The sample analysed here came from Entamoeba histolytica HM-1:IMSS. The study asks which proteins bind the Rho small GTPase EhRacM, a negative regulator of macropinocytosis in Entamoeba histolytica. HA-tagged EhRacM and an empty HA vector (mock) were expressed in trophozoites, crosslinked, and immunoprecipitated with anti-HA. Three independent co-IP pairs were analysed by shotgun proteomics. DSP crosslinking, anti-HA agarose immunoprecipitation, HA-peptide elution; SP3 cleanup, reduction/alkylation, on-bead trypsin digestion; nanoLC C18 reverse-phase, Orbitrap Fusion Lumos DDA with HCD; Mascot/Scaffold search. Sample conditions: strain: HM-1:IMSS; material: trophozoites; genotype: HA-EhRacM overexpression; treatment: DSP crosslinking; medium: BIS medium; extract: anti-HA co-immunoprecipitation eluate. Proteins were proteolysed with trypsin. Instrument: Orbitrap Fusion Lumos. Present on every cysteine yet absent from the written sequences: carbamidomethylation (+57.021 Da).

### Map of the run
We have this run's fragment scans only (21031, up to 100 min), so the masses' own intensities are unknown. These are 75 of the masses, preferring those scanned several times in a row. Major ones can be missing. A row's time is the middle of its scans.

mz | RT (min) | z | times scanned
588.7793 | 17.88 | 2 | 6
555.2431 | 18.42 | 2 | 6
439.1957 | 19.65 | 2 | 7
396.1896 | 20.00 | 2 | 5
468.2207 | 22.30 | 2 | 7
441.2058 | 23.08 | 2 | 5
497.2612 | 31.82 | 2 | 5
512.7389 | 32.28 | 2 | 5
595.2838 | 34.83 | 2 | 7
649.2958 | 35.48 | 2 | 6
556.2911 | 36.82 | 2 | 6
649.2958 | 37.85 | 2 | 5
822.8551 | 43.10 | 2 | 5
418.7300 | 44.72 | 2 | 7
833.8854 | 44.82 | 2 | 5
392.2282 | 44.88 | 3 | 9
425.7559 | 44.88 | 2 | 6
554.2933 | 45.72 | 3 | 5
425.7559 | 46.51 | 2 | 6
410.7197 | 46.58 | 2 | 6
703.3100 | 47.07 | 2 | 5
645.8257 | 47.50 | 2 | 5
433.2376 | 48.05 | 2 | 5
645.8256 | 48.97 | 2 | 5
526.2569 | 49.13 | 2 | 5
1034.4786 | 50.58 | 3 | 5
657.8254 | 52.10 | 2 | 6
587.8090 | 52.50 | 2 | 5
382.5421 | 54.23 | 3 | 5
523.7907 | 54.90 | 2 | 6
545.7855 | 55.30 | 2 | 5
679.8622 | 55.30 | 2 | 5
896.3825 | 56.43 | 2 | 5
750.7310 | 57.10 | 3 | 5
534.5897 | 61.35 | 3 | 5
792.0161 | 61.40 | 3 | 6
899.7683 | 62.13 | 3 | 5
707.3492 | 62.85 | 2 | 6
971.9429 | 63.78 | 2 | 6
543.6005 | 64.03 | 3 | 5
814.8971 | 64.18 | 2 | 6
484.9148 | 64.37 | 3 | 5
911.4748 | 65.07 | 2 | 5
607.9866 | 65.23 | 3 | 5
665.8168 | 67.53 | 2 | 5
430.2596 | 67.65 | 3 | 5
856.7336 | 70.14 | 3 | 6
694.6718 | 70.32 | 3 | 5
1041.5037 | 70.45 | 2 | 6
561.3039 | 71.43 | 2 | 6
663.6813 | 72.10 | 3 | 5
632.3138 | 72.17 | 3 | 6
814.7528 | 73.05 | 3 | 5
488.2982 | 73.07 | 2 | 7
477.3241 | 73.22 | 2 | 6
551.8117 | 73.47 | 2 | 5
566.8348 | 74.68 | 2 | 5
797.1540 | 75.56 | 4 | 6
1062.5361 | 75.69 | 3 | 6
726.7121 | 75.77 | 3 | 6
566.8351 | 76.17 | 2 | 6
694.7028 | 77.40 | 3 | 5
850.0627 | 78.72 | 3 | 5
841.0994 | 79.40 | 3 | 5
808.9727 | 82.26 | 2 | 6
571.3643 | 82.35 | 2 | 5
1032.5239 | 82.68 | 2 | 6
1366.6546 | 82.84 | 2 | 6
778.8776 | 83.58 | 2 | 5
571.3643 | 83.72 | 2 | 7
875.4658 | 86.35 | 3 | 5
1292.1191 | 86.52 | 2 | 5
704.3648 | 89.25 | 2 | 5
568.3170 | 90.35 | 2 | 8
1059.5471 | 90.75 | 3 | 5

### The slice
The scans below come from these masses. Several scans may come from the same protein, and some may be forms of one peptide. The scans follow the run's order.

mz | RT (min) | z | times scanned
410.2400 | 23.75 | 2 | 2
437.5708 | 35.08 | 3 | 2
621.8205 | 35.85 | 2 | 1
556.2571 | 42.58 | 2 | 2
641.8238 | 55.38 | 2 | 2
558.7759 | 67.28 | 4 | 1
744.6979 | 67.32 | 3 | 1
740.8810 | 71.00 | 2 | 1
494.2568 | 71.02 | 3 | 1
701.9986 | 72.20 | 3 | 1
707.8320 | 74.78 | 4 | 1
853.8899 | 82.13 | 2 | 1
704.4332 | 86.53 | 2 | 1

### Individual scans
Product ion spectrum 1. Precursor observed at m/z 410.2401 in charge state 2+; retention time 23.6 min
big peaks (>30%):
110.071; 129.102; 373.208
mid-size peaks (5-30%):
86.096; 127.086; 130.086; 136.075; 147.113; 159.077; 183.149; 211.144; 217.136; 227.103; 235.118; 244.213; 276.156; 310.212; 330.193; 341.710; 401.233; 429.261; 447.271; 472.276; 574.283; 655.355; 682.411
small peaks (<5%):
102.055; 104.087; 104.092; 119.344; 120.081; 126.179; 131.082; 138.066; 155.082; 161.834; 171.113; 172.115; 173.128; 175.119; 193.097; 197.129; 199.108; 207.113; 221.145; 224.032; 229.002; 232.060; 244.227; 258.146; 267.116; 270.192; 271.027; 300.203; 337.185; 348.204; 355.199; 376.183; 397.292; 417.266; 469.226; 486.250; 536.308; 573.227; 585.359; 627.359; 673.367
Likeliest peptide: HPLVPEK
How sure: firm, 99%
Source protein: START domain-containing protein 10 (EHI_006670, C4M0E1)
Fragment ions:
- y(1), 147.113
- y(2), 276.156
- y(3), 373.208
- y(4), 472.276
- y(5), 585.359
- y(6), 682.411
- y(6)(2+), 341.710
- b(2), 235.118
- b(3), 348.204
- b(4), 447.271
- b(6), 673.367
- b(6)(2+), 337.185
- y(1)-18, 129.102
- y(1)-17, 130.086
- y(2)-18, 258.146
- y(3)-18, 355.199
- b(3)-18, 330.193
- b(4)-18, 429.261
- b(6)-18, 655.355
- prec-18(2+), 401.233
- internal PL-28, 183.149
- internal VP, 197.129
- internal PE-28, 199.108
- internal PL, 211.144
- internal PE, 227.103
- internal PLV, 310.212
- internal PLVPE, 536.308
- imm L/I, 86.096
- imm E, 102.055
- imm H, 110.071

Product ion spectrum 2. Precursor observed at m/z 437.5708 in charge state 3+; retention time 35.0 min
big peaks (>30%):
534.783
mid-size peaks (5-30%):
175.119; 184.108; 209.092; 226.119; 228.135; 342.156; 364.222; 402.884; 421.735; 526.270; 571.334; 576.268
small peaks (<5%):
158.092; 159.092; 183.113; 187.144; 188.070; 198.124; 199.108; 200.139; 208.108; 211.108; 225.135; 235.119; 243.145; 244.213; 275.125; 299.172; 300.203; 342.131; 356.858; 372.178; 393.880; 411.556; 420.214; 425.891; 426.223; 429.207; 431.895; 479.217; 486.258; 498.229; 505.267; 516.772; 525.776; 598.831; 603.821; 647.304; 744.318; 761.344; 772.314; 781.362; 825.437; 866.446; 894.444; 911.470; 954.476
Likeliest peptide: NKPEDRPWLR
How sure: firm, 99%
Source protein: START domain-containing protein 10 (EHI_006670, C4M0E1)
Fragment ions:
- y(1), 175.119
- y(4), 571.334
- y(5)(2+), 364.222
- y(6)(2+), 421.735
- y(7)(2+), 486.258
- y(8)(2+), 534.783
- y(8)(3+), 356.858
- y(9)(2+), 598.831
- b(2), 243.145
- y(1)-17, 158.092
- y(6)-17, 825.437
- y(7)-17, 954.476
- y(8)-18(2+), 525.776
- y(8)-17(2+), 526.270
- b(2)-18, 225.135
- b(2)-17, 226.119
- prec-17(3+), 431.895
- internal PED, 342.131
- internal PEDR, 498.229
- internal PEDRPW, 781.362
- imm W, 159.092

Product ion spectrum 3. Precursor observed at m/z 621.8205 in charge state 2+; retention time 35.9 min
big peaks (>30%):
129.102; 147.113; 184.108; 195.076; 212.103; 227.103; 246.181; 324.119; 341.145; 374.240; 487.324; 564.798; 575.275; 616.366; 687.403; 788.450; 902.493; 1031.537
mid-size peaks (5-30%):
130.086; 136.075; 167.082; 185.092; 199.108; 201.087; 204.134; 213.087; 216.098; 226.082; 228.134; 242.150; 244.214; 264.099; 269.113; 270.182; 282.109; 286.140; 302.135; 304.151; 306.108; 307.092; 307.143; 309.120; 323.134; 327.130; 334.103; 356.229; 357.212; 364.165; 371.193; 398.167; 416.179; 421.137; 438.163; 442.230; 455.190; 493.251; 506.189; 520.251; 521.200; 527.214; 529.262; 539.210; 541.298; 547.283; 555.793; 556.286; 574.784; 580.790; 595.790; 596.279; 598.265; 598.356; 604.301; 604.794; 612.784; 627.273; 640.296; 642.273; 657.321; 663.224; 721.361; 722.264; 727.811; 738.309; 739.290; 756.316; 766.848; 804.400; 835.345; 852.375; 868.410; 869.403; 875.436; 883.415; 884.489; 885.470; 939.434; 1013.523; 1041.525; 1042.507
Likeliest peptide: NPENTAEIQVK
How sure: firm, 99%
Source protein: START domain-containing protein 10 (EHI_006670, C4M0E1)
Fragment ions:
- y(1), 147.113
- y(2), 246.181
- y(3), 374.240
- y(4), 487.324
- y(5), 616.366
- y(6), 687.403
- y(7), 788.450
- y(8), 902.493
- y(9), 1031.537
- y(10)(2+), 564.798
- b(2), 212.103
- b(3), 341.145
- b(4), 455.190
- b(6), 627.273
- b(7), 756.316
- b(8), 869.403
- y(1)-18, 129.102
- y(1)-17, 130.086
- y(3)-18, 356.229
- y(3)-17, 357.212
- y(5)-18, 598.356
- y(8)-18, 884.489
- y(8)-17, 885.470
- y(9)-18, 1013.523
- y(10)-18(2+), 555.793
- y(10)-17(2+), 556.286
- b(2)-17, 195.076
- b(3)-18, 323.134
- b(3)-17, 324.119
- b(4)-17, 438.163
- b(5)-17, 539.210
- b(7)-18, 738.309
- b(7)-17, 739.290
- b(8)-17, 852.375
- a(2), 184.108
- internal PE-28, 199.108
- internal AE, 201.087
- internal NT, 216.098
- internal PE, 227.103
- internal QV, 228.134
- internal IQ, 242.150
- internal TAE, 302.135
- internal EIQ, 371.193
- internal ENTA, 416.179
- internal AEIQ, 442.230
- internal PENTAE, 642.273

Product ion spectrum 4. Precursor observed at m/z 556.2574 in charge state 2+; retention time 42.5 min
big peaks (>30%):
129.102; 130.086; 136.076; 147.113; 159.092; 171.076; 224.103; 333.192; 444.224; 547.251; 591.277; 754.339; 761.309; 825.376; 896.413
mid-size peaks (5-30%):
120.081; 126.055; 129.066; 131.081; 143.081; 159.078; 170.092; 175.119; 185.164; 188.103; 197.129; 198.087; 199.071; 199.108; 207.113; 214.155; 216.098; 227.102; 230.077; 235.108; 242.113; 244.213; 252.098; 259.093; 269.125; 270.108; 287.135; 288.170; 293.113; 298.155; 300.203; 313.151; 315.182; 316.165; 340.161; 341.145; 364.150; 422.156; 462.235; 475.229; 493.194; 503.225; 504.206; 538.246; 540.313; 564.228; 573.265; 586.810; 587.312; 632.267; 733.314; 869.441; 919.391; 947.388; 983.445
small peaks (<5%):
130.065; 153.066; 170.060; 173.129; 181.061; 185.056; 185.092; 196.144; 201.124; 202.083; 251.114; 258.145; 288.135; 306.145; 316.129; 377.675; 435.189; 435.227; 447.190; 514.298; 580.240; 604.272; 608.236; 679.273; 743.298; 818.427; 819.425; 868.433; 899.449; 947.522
Likeliest peptide: QSAAYEEWK
How sure: firm, 99%
Source protein: START domain-containing protein 10 (EHI_006670, C4M0E1)
Fragment ions:
- y(1), 147.113
- y(2), 333.192
- y(3), 462.235
- y(4), 591.277
- y(5), 754.339
- y(5)(2+), 377.675
- y(6), 825.376
- y(7), 896.413
- y(8), 983.445
- b(2), 216.098
- b(3), 287.135
- y(1)-18, 129.102
- y(1)-17, 130.086
- y(2)-18, 315.182
- y(2)-17, 316.165
- y(3)-18, 444.224
- y(4)-18, 573.265
- b(2)-18, 198.087
- b(2)-17, 199.071
- b(3)-18, 269.125
- b(3)-17, 270.108
- b(4)-18, 340.161
- b(4)-17, 341.145
- b(5)-18, 503.225
- b(5)-17, 504.206
- b(6)-18, 632.267
- b(7)-18, 761.309
- b(8)-18, 947.388
- a(2), 188.103
- prec-18(2+), 547.251
- internal SA-28, 131.081
- internal AA, 143.081
- internal SA, 159.078
- internal AY-28, 207.113
- internal AY, 235.108
- internal EE, 259.093
- internal EW-28, 288.135
- internal YE, 293.113
- internal AAY, 306.145
- internal EW, 316.129
- internal AYE, 364.150
- internal YEE, 422.156
- internal AAYE, 435.189
- internal AYEE, 493.194
- internal YEEW, 608.236
- imm Y, 136.076
- imm W, 159.092

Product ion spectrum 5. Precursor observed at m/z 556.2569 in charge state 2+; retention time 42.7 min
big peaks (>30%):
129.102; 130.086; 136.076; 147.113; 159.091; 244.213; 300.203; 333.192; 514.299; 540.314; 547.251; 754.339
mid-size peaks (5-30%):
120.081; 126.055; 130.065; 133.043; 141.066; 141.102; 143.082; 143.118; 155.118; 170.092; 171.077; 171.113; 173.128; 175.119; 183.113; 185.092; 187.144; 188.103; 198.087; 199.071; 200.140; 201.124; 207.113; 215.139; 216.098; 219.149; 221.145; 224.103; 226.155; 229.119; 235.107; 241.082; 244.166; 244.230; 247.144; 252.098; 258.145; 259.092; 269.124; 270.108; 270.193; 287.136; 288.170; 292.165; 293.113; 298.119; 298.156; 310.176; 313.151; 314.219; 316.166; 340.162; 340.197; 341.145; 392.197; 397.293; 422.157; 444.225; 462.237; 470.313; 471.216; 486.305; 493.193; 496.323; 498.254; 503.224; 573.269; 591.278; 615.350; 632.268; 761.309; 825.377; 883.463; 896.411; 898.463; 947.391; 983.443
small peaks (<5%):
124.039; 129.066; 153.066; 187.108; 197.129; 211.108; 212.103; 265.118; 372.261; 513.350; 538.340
Same precursor as scan 4 and at about the same time. Recurring here: that scan's y(1), y(2), y(3), y(4), y(5), y(6), y(7) and y(8).
Likeliest peptide: QSAAYEEWK
How sure: firm, 99%
Source protein: START domain-containing protein 10 (EHI_006670, C4M0E1)
Fragment ions:
- y(1), 147.113
- y(2), 333.192
- y(3), 462.237
- y(4), 591.278
- y(5), 754.339
- y(6), 825.377
- y(7), 896.411
- y(8), 983.443
- b(2), 216.098
- b(3), 287.136
- y(1)-18, 129.102
- y(1)-17, 130.086
- y(2)-17, 316.166
- y(3)-18, 444.225
- y(4)-18, 573.269
- b(2)-18, 198.087
- b(2)-17, 199.071
- b(3)-18, 269.124
- b(3)-17, 270.108
- b(4)-18, 340.162
- b(4)-17, 341.145
- b(5)-18, 503.224
- b(6)-18, 632.268
- b(7)-18, 761.309
- b(8)-18, 947.391
- a(2), 188.103
- prec-18(2+), 547.251
- internal YEE, 422.157
- internal AYEE, 493.193
- imm Y, 136.076
- imm W, 159.091

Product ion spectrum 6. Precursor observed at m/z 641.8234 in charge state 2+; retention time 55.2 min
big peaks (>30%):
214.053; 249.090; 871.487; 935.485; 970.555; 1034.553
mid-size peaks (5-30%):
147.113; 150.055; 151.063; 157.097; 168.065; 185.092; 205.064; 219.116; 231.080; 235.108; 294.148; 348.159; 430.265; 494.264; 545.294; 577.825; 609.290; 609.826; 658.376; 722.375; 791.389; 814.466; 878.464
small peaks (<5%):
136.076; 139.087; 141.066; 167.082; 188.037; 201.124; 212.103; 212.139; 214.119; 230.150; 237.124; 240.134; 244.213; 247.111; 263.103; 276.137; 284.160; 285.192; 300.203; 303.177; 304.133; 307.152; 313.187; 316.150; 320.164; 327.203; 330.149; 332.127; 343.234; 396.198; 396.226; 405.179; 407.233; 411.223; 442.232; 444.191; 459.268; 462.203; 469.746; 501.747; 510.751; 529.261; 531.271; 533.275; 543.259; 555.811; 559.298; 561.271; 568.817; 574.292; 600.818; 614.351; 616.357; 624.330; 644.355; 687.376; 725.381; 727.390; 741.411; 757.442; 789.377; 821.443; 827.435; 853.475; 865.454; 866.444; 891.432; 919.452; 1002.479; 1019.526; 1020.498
Likeliest peptide: TM(ox)VGGVIDSLM(ox)K
How sure: firm, 99%
Source protein: START domain-containing protein 10 (EHI_006670, C4M0E1)
Fragment ions:
- y(1), 147.113
- y(2), 294.148
- y(3), 407.233
- y(4), 494.264
- y(5), 609.290
- y(6), 722.375
- y(7), 821.443
- y(7)(2+), 411.223
- y(8), 878.464
- y(9), 935.485
- y(10), 1034.553
- b(2), 249.090
- b(3), 348.159
- b(4), 405.179
- b(5), 462.203
- b(6), 561.271
- b(8), 789.377
- y(2)-64, 230.150
- y(2)-18, 276.137
- y(3)-64, 343.234
- y(4)-64, 430.265
- y(5)-64, 545.294
- y(6)-64, 658.376
- y(7)-64, 757.442
- y(8)-64, 814.466
- y(9)-64, 871.487
- y(10)-64, 970.555
- b(2)-64, 185.092
- b(2)-18, 231.080
- b(3)-64, 284.160
- b(3)-18, 330.149
- b(5)-18, 444.191
- b(6)-18, 543.259
- b(8)-64, 725.381
- a(3), 320.164
- a(6), 533.275
- prec-64(2+), 609.826
- internal VG, 157.097
- internal SL, 201.124
- internal VGG, 214.119
- internal M(ox)V-28, 219.116
- internal M(ox)V, 247.111
- internal M(ox)VG, 304.133
- internal VGGV, 313.187
- internal IDS, 316.150
- internal GGVI, 327.203

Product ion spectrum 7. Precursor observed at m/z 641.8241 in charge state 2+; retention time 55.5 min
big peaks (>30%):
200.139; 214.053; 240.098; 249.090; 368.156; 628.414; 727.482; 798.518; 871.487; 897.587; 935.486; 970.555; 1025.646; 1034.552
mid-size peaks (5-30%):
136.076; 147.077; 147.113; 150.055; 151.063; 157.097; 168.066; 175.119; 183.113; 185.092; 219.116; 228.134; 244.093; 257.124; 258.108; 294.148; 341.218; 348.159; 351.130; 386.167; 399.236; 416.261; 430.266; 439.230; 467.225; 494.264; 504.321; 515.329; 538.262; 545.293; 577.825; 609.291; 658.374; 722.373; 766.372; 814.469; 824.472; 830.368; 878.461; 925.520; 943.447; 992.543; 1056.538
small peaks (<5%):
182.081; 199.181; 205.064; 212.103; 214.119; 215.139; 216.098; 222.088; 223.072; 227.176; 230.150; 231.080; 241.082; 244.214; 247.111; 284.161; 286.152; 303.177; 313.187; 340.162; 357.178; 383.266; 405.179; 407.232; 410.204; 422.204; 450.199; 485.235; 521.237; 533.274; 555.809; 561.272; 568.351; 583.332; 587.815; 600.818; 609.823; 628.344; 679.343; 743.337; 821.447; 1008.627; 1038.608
Same precursor as scan 6 and at about the same time. Recurring here: scan 6's y(3), y(4), y(5), y(6), y(7), y(8), y(9) and y(10).
Likeliest peptide: TM(ox)VGGVIDSLM(ox)K
How sure: firm, 99%
Source protein: START domain-containing protein 10 (EHI_006670, C4M0E1)
Fragment ions:
- y(1), 147.113
- y(2), 294.148
- y(3), 407.232
- y(4), 494.264
- y(5), 609.291
- y(6), 722.373
- y(7), 821.447
- y(8), 878.461
- y(9), 935.486
- y(10), 1034.552
- b(2), 249.090
- b(3), 348.159
- b(4), 405.179
- b(6), 561.272
- y(2)-64, 230.150
- y(4)-64, 430.266
- y(5)-64, 545.293
- y(6)-64, 658.374
- y(8)-64, 814.469
- y(9)-64, 871.487
- y(10)-64, 970.555
- b(2)-64, 185.092
- b(2)-18, 231.080
- b(3)-64, 284.161
- a(6), 533.274
- prec-64(2+), 609.823
Probable second peptide in the scan: EQQVAVIVIQR, 2+, precursor 641.88. Ions: y(1) 175.119, b(2) 258.108, y(2) 303.177, b(3) 386.167, y(3) 416.261, b(4) 485.235, y(4) 515.329, y(5) 628.414, y(6) 727.482, y(7) 798.518, y(8) 897.587, y(9) 1025.646

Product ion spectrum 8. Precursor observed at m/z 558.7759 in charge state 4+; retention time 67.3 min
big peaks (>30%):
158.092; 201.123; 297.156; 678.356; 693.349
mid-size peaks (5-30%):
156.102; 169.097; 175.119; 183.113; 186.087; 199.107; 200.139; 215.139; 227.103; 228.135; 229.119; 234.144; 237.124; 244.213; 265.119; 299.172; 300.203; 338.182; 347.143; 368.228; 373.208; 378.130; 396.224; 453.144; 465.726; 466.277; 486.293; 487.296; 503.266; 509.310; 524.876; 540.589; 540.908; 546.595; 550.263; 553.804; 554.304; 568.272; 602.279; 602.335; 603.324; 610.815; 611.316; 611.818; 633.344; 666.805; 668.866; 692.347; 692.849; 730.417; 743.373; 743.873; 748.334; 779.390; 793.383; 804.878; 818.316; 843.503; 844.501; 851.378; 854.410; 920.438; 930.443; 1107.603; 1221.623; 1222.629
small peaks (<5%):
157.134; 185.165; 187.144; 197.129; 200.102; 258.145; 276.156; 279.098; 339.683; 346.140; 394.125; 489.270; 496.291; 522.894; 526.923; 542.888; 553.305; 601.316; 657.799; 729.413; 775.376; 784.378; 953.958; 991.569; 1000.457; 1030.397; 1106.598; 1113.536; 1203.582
Likeliest peptide: DIPAQVIYECIHDPDYRK
How sure: firm, 99%
Source protein: START domain-containing protein 10 (EHI_006670, C4M0E1)
Fragment ions:
- y(3), 466.277
- y(5), 678.356
- y(5)(2+), 339.683
- y(6), 793.383
- y(7), 930.443
- y(7)(2+), 465.726
- y(9)(2+), 602.279
- y(10)(2+), 666.805
- y(11)(2+), 748.334
- y(12)(2+), 804.878
- y(13)(2+), 854.410
- y(15)(2+), 953.958
- b(2), 229.119
- y(6)-18, 775.376
- y(10)-18(2+), 657.799
- a(2), 201.123
- internal PAQ, 297.156
- internal AQV, 299.172
- internal PAQV, 396.224
- internal YEC, 453.144
- internal PAQVI, 509.310

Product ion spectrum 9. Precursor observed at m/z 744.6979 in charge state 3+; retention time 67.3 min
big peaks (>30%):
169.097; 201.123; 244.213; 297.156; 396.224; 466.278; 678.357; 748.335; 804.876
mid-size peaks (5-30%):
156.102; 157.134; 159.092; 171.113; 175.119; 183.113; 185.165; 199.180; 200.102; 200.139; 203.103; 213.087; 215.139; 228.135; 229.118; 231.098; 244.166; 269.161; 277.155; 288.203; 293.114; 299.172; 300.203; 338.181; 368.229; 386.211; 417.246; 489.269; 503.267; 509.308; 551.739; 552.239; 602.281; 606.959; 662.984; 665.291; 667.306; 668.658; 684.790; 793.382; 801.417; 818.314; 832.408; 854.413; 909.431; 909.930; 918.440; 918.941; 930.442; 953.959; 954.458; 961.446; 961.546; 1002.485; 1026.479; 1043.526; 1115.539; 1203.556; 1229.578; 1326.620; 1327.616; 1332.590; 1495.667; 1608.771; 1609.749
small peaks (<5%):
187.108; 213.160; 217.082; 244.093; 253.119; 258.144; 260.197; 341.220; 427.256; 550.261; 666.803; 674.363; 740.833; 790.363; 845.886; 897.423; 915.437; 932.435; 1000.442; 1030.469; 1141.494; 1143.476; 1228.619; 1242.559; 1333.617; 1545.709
Same neutral mass as scan 8, at another charge and at about the same time. Recurring here: scan 8's y(6), y(7), y(9)(2+), y(10)(2+), y(11)(2+), y(12)(2+), y(13)(2+) and y(15)(2+).
Likeliest peptide: DIPAQVIYECIHDPDYRK
How sure: firm, 99%
Source protein: START domain-containing protein 10 (EHI_006670, C4M0E1)
Fragment ions:
- y(3), 466.278
- y(5), 678.357
- y(6), 793.382
- y(7), 930.442
- y(8), 1043.526
- y(9), 1203.556
- y(9)(2+), 602.281
- y(10), 1332.590
- y(10)(2+), 666.803
- y(11), 1495.667
- y(11)(2+), 748.335
- y(12)(2+), 804.876
- y(13)(2+), 854.413
- y(14)(2+), 918.440
- y(15)(2+), 953.959
- y(16)(2+), 1002.485
- y(16)(3+), 668.658
- b(2), 229.118
- y(14)-18(2+), 909.431
- y(14)-17(2+), 909.930
- a(2), 201.123
- internal PA, 169.097
- internal VI-28, 185.165
- internal AQ, 200.102
- internal QV-28, 200.139
- internal DP, 213.087
- internal VI, 213.160
- internal QV, 228.135
- internal IY, 277.155
- internal YE, 293.114
- internal PAQ, 297.156
- internal AQV, 299.172
- internal QVI, 341.220
- internal PAQV, 396.224
- internal PAQVI, 509.308
- y(10)(2+) 13C, 667.306
- y(14)(2+) 13C, 918.941
- y(15)(2+) 13C, 954.458

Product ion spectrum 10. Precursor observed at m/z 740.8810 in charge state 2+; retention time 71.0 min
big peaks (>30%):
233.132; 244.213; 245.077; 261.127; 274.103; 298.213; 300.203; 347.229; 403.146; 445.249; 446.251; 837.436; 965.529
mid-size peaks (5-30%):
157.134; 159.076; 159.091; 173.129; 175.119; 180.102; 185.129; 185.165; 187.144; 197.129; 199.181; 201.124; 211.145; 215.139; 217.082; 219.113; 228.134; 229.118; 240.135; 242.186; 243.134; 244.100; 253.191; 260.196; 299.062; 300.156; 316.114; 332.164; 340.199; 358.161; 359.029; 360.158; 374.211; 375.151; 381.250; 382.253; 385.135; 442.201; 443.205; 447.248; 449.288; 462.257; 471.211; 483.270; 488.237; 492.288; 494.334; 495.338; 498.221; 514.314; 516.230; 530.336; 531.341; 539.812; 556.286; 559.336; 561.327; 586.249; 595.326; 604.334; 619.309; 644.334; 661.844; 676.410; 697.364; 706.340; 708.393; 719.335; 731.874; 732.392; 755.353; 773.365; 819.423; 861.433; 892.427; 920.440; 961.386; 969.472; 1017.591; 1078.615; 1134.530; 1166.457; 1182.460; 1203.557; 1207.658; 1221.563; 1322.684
Likeliest peptide: SADELKEFVDSIK
How sure: firm, 99%
Source protein: Uncharacterized protein (EHI_131050, C4LXH3)
Fragment ions:
- y(2), 260.196
- y(3), 347.229
- y(4), 462.257
- y(5), 561.327
- y(6), 708.393
- y(7), 837.436
- y(8), 965.529
- y(8)(2+), 483.270
- y(9), 1078.615
- y(9)(2+), 539.812
- y(10), 1207.658
- y(10)(2+), 604.334
- y(11), 1322.684
- y(11)(2+), 661.844
- y(12)(2+), 697.364
- b(2), 159.076
- b(3), 274.103
- b(4), 403.146
- b(5), 516.230
- b(7), 773.365
- b(8), 920.440
- b(10), 1134.530
- b(11), 1221.563
- y(2)-18, 242.186
- y(7)-18, 819.423
- y(10)-18(2+), 595.326
- b(4)-18, 385.135
- b(5)-18, 498.221
- b(7)-18, 755.353
- b(11)-18, 1203.557
- a(4), 375.151
- a(5), 488.237
- prec-18(2+), 731.874
- internal ADE, 316.114
- internal DEL, 358.161

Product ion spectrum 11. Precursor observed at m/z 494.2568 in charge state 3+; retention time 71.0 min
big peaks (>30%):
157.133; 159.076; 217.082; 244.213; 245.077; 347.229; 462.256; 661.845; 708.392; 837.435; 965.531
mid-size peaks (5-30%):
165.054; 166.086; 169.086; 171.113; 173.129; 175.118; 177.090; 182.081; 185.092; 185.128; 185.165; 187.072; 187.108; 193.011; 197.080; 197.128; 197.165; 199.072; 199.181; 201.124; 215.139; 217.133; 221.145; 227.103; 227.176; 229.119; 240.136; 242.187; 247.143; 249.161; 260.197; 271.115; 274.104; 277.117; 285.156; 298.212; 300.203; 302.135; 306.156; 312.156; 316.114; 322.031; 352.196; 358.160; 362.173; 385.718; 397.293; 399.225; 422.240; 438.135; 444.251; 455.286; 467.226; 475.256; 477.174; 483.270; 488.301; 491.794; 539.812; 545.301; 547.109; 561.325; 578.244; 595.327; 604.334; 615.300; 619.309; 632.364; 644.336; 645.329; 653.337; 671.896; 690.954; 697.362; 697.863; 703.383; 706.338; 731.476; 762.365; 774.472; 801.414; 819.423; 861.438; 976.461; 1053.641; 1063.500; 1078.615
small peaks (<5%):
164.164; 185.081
Same neutral mass as scan 10, at another charge and at about the same time. Recurring here: that scan's y(7), y(8), y(8)(2+), y(9), y(9)(2+), y(10)(2+), y(11)(2+) and y(12)(2+).
Likeliest peptide: SADELKEFVDSIK
How sure: firm, 99%
Source protein: Uncharacterized protein (EHI_131050, C4LXH3)
Fragment ions:
- y(2), 260.197
- y(3), 347.229
- y(4), 462.256
- y(5), 561.325
- y(6), 708.392
- y(7), 837.435
- y(8), 965.531
- y(8)(2+), 483.270
- y(9), 1078.615
- y(9)(2+), 539.812
- y(10)(2+), 604.334
- y(11)(2+), 661.845
- y(12)(2+), 697.362
- b(2), 159.076
- b(3), 274.104
- y(2)-18, 242.187
- y(7)-18, 819.423
- y(10)-18(2+), 595.327
- y(11)-17(2+), 653.337
- internal SI-28, 173.129
- internal AD, 187.072
- internal SI, 201.124
- internal DE-28, 217.082
- internal DE, 245.077
- internal FV, 247.143
- internal EF, 277.117
- internal VDS, 302.135
- internal ADE, 316.114
- internal DEL, 358.160
- internal FVD, 362.173

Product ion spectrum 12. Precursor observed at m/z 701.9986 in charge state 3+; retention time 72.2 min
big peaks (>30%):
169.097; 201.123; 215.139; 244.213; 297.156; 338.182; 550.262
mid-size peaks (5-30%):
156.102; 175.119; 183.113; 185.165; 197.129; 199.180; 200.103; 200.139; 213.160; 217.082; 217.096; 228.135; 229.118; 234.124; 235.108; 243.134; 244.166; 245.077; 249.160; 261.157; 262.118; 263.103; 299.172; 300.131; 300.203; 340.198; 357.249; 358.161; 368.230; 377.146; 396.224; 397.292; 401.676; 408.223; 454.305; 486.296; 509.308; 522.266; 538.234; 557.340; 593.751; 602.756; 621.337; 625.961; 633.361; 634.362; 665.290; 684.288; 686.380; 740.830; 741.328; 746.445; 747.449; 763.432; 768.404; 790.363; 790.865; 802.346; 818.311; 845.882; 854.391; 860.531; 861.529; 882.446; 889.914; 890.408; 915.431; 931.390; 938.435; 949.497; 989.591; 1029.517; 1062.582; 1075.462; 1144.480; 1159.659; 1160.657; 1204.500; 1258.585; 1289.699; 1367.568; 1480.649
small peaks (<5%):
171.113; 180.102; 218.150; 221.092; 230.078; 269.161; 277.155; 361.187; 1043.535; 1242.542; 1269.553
Compared with scan 9, the neutral mass is about 128.10 Da lighter. Recurring here: that scan's b(2). Shifted by that mass: that scan's y(3) to 338.182 (y(2) here), y(5) to 550.262 (y(4) here), y(6) to 665.290 (y(5) here), y(7) to 802.346 (y(6) here), y(8) to 915.431 (y(7) here).
Likeliest peptide: DIPAQVIYECIHDPDYR
How sure: firm, 99%
Source protein: START domain-containing protein 10 (EHI_006670, C4M0E1)
Fragment ions:
- y(1), 175.119
- y(2), 338.182
- y(4), 550.262
- y(5), 665.290
- y(6), 802.346
- y(6)(2+), 401.676
- y(7), 915.431
- y(8), 1075.462
- y(8)(2+), 538.234
- y(9), 1204.500
- y(9)(2+), 602.756
- y(10), 1367.568
- y(10)(2+), 684.288
- y(11), 1480.649
- y(11)(2+), 740.830
- y(12)(2+), 790.363
- y(13)(2+), 854.391
- y(14)(2+), 889.914
- y(15)(2+), 938.435
- y(15)(3+), 625.961
- b(2), 229.118
- b(9), 1029.517
- y(9)-18(2+), 593.751
- y(13)-17(2+), 845.882
- a(2), 201.123
- internal PAQ, 297.156
- internal AQV, 299.172
- internal PAQV, 396.224
- internal PAQVI, 509.308
- y(11)(2+) 13C, 741.328
- y(12)(2+) 13C, 790.865
- y(14)(2+) 13C, 890.408
Probable second peptide in the scan: IEGNQIIFELPK, 2+, precursor 700.89. Ions: b(2) 243.134, y(2) 244.166, y(3) 357.249, y(4) 486.296, y(5) 633.361, y(6) 746.445

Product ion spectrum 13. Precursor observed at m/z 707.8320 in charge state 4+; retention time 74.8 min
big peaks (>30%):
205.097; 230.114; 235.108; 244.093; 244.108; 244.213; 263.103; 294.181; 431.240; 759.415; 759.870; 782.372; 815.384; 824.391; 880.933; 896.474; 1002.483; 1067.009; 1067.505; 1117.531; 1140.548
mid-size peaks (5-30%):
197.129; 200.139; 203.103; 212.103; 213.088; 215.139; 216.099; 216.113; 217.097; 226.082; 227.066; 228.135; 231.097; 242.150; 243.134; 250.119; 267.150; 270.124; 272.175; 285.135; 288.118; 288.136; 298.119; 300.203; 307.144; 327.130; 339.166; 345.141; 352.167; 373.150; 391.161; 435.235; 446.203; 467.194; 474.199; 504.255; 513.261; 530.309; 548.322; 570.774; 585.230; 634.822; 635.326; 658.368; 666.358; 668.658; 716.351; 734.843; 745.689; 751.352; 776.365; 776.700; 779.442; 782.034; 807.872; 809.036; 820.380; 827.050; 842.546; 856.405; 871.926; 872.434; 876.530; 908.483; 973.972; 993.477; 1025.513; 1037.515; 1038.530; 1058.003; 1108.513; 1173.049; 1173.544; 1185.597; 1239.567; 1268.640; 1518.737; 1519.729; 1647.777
Likeliest peptide: GFFDQTEGWIESYKDEHTQVHFK
How sure: firm, 99%
Source protein: START domain-containing protein 10 (EHI_006670, C4M0E1)
Fragment ions:
- y(2), 294.181
- y(3), 431.240
- y(4), 530.309
- y(5), 658.368
- y(6), 759.415
- y(7), 896.474
- y(8), 1025.513
- y(8)(2+), 513.261
- y(9), 1140.548
- y(9)(2+), 570.774
- y(10), 1268.640
- y(10)(2+), 634.822
- y(11)(2+), 716.351
- y(12), 1518.737
- y(12)(2+), 759.870
- y(13), 1647.777
- y(13)(2+), 824.391
- y(14)(2+), 880.933
- y(15)(2+), 973.972
- y(16)(2+), 1002.483
- y(16)(3+), 668.658
- y(17)(2+), 1067.009
- y(18)(2+), 1117.531
- b(2), 205.097
- b(3), 352.167
- b(4), 467.194
- y(8)-18(2+), 504.255
- y(12)-17(2+), 751.352
- y(13)-18(2+), 815.384
- y(14)-18(2+), 871.926
- y(16)-18(2+), 993.477
- y(17)-18(2+), 1058.003
- y(19)-17(2+), 1173.049
- internal QV-28, 200.139
- internal TE-28, 203.103
- internal QT-18, 212.103
- internal TE-18, 213.088
- internal IE-28, 215.139
- internal DQ-28, 216.099
- internal GW-28, 216.113
- internal QV, 228.135
- internal QT, 230.114
- internal TE, 231.097
- internal FD-28, 235.108
- internal IE, 243.134
- internal DQ, 244.093
- internal GW, 244.108
- internal FD, 263.103
- internal HF, 285.135
- internal TEG, 288.118
- internal DQT-18, 327.130
- internal DQT, 345.141
- internal EGW, 373.150
- internal FDQ, 391.161
- internal TEGW, 474.199
- y(10)(2+) 13C, 635.326
- y(14)-18(2+) 13C, 872.434
- y(17)(2+) 13C, 1067.505
- y(19)-17(2+) 13C, 1173.544
- y(12) 13C, 1519.729

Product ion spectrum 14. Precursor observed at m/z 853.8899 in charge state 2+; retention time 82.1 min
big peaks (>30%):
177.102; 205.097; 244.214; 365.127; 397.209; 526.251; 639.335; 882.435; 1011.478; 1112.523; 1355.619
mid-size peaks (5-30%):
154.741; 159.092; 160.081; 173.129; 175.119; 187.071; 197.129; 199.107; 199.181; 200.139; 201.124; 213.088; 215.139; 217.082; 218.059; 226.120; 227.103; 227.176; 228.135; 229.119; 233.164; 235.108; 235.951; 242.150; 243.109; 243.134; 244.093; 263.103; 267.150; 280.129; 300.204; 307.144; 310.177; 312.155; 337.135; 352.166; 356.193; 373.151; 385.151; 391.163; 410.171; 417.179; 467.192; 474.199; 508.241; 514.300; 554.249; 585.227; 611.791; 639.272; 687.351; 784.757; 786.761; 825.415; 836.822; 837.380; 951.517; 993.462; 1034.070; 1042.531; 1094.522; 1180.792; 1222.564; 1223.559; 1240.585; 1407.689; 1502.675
Relative to scan 13, this peptide measures about 1121.53 Da lighter. The peaks in common include that scan's b(2), b(3) and b(4). Shifted by that mass: scan 13's y(12) to 397.209 (y(3) here), y(13) to 526.251 (y(4) here).
Likeliest peptide: GFFDQTEGWIESYK
How sure: firm, 99%
Source protein: START domain-containing protein 10 (EHI_006670, C4M0E1)
Fragment ions:
- y(2), 310.177
- y(3), 397.209
- y(4), 526.251
- y(5), 639.335
- y(6), 825.415
- y(7), 882.435
- y(8), 1011.478
- y(9), 1112.523
- y(10), 1240.585
- y(11), 1355.619
- y(12), 1502.675
- b(2), 205.097
- b(3), 352.166
- b(4), 467.192
- y(4)-18, 508.241
- y(8)-18, 993.462
- y(9)-18, 1094.522
- y(10)-18, 1222.564
- y(10)-17, 1223.559
- y(10)-18(2+), 611.791
- a(2), 177.102
- internal EG, 187.071
- internal IE-28, 215.139
- internal ES, 217.082
- internal FD-28, 235.108
- internal IE, 243.134
- internal DQ, 244.093
- internal FD, 263.103
- internal EGW, 373.151
- internal FDQ, 391.163
- internal FFD, 410.171
- internal TEGW, 474.199
- imm W, 159.092

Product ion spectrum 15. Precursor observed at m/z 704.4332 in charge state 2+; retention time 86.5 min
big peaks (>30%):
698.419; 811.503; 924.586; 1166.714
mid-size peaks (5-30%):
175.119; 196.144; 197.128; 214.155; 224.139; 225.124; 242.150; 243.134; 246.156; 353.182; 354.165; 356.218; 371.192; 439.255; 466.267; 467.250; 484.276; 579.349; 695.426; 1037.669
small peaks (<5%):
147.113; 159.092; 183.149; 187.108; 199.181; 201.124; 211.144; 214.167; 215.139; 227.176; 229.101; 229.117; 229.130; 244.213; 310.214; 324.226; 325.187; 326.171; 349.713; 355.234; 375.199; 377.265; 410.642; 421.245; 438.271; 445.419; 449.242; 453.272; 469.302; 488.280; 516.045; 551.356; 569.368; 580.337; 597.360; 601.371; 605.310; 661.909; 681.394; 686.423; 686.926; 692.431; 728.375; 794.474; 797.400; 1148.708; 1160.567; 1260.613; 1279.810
Likeliest peptide: QLELLIPIIEAR
How sure: firm, 99%
Source protein: Uncharacterized protein (EHI_131050, C4LXH3)
Fragment ions:
- y(1), 175.119
- y(2), 246.156
- y(3), 375.199
- y(4), 488.280
- y(5), 601.371
- y(6), 698.419
- y(6)(2+), 349.713
- y(7), 811.503
- y(8), 924.586
- y(9), 1037.669
- y(10), 1166.714
- b(2), 242.150
- b(3), 371.192
- b(4), 484.276
- b(5), 597.360
- y(2)-17, 229.130
- y(6)-17, 681.394
- y(7)-17, 794.474
- y(10)-18, 1148.708
- b(2)-18, 224.139
- b(2)-17, 225.124
- b(3)-18, 353.182
- b(3)-17, 354.165
- b(4)-18, 466.267
- b(4)-17, 467.250
- b(5)-18, 579.349
- b(5)-17, 580.337
- b(6)-18, 692.431
- a(2), 214.155
- a(5), 569.368
- prec-18(2+), 695.426
- internal IP-28, 183.149
- internal LL-28, 199.181
- internal IP, 211.144
- internal LE-28, 215.139
- internal LL, 227.176
- internal LE, 243.134
- internal LIP, 324.226
- internal LEL, 356.218
- internal PIIE, 453.272
- internal LELL, 469.302

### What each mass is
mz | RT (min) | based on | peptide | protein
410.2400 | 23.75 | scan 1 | HPLVPEK | START domain-containing protein 10 (C4M0E1)
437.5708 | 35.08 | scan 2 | NKPEDRPWLR | START domain-containing protein 10 (C4M0E1)
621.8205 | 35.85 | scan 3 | NPENTAEIQVK | START domain-containing protein 10 (C4M0E1)
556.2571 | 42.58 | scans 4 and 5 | QSAAYEEWK | START domain-containing protein 10 (C4M0E1)
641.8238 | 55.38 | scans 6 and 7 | TM(ox)VGGVIDSLM(ox)K | START domain-containing protein 10 (C4M0E1)
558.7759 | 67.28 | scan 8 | DIPAQVIYECIHDPDYRK | START domain-containing protein 10 (C4M0E1)
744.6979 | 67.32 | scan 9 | DIPAQVIYECIHDPDYRK | START domain-containing protein 10 (C4M0E1)
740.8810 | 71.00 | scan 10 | SADELKEFVDSIK | Uncharacterized protein (C4LXH3)
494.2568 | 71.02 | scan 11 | SADELKEFVDSIK | Uncharacterized protein (C4LXH3)
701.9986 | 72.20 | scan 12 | DIPAQVIYECIHDPDYR | START domain-containing protein 10 (C4M0E1)
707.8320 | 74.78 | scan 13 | GFFDQTEGWIESYKDEHTQVHFK | START domain-containing protein 10 (C4M0E1)
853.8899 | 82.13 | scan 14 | GFFDQTEGWIESYK | START domain-containing protein 10 (C4M0E1)
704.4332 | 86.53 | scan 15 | QLELLIPIIEAR | Uncharacterized protein (C4LXH3)

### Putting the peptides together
- Scans 1, 2, 3, 4, 5, 6, 7, 8, 9, 12, 13 and 14: 9 peptides of START domain-containing protein 10 (EHI_006670, C4M0E1). These scans cover residues 29-62, 70-87, 148-154, 201-221 and 224-233 of its 264 residues.
- Scans 10, 11 and 15: 2 peptides of Uncharacterized protein (EHI_131050, C4LXH3). These scans cover residues 419-430 and 440-452 of its 452 residues.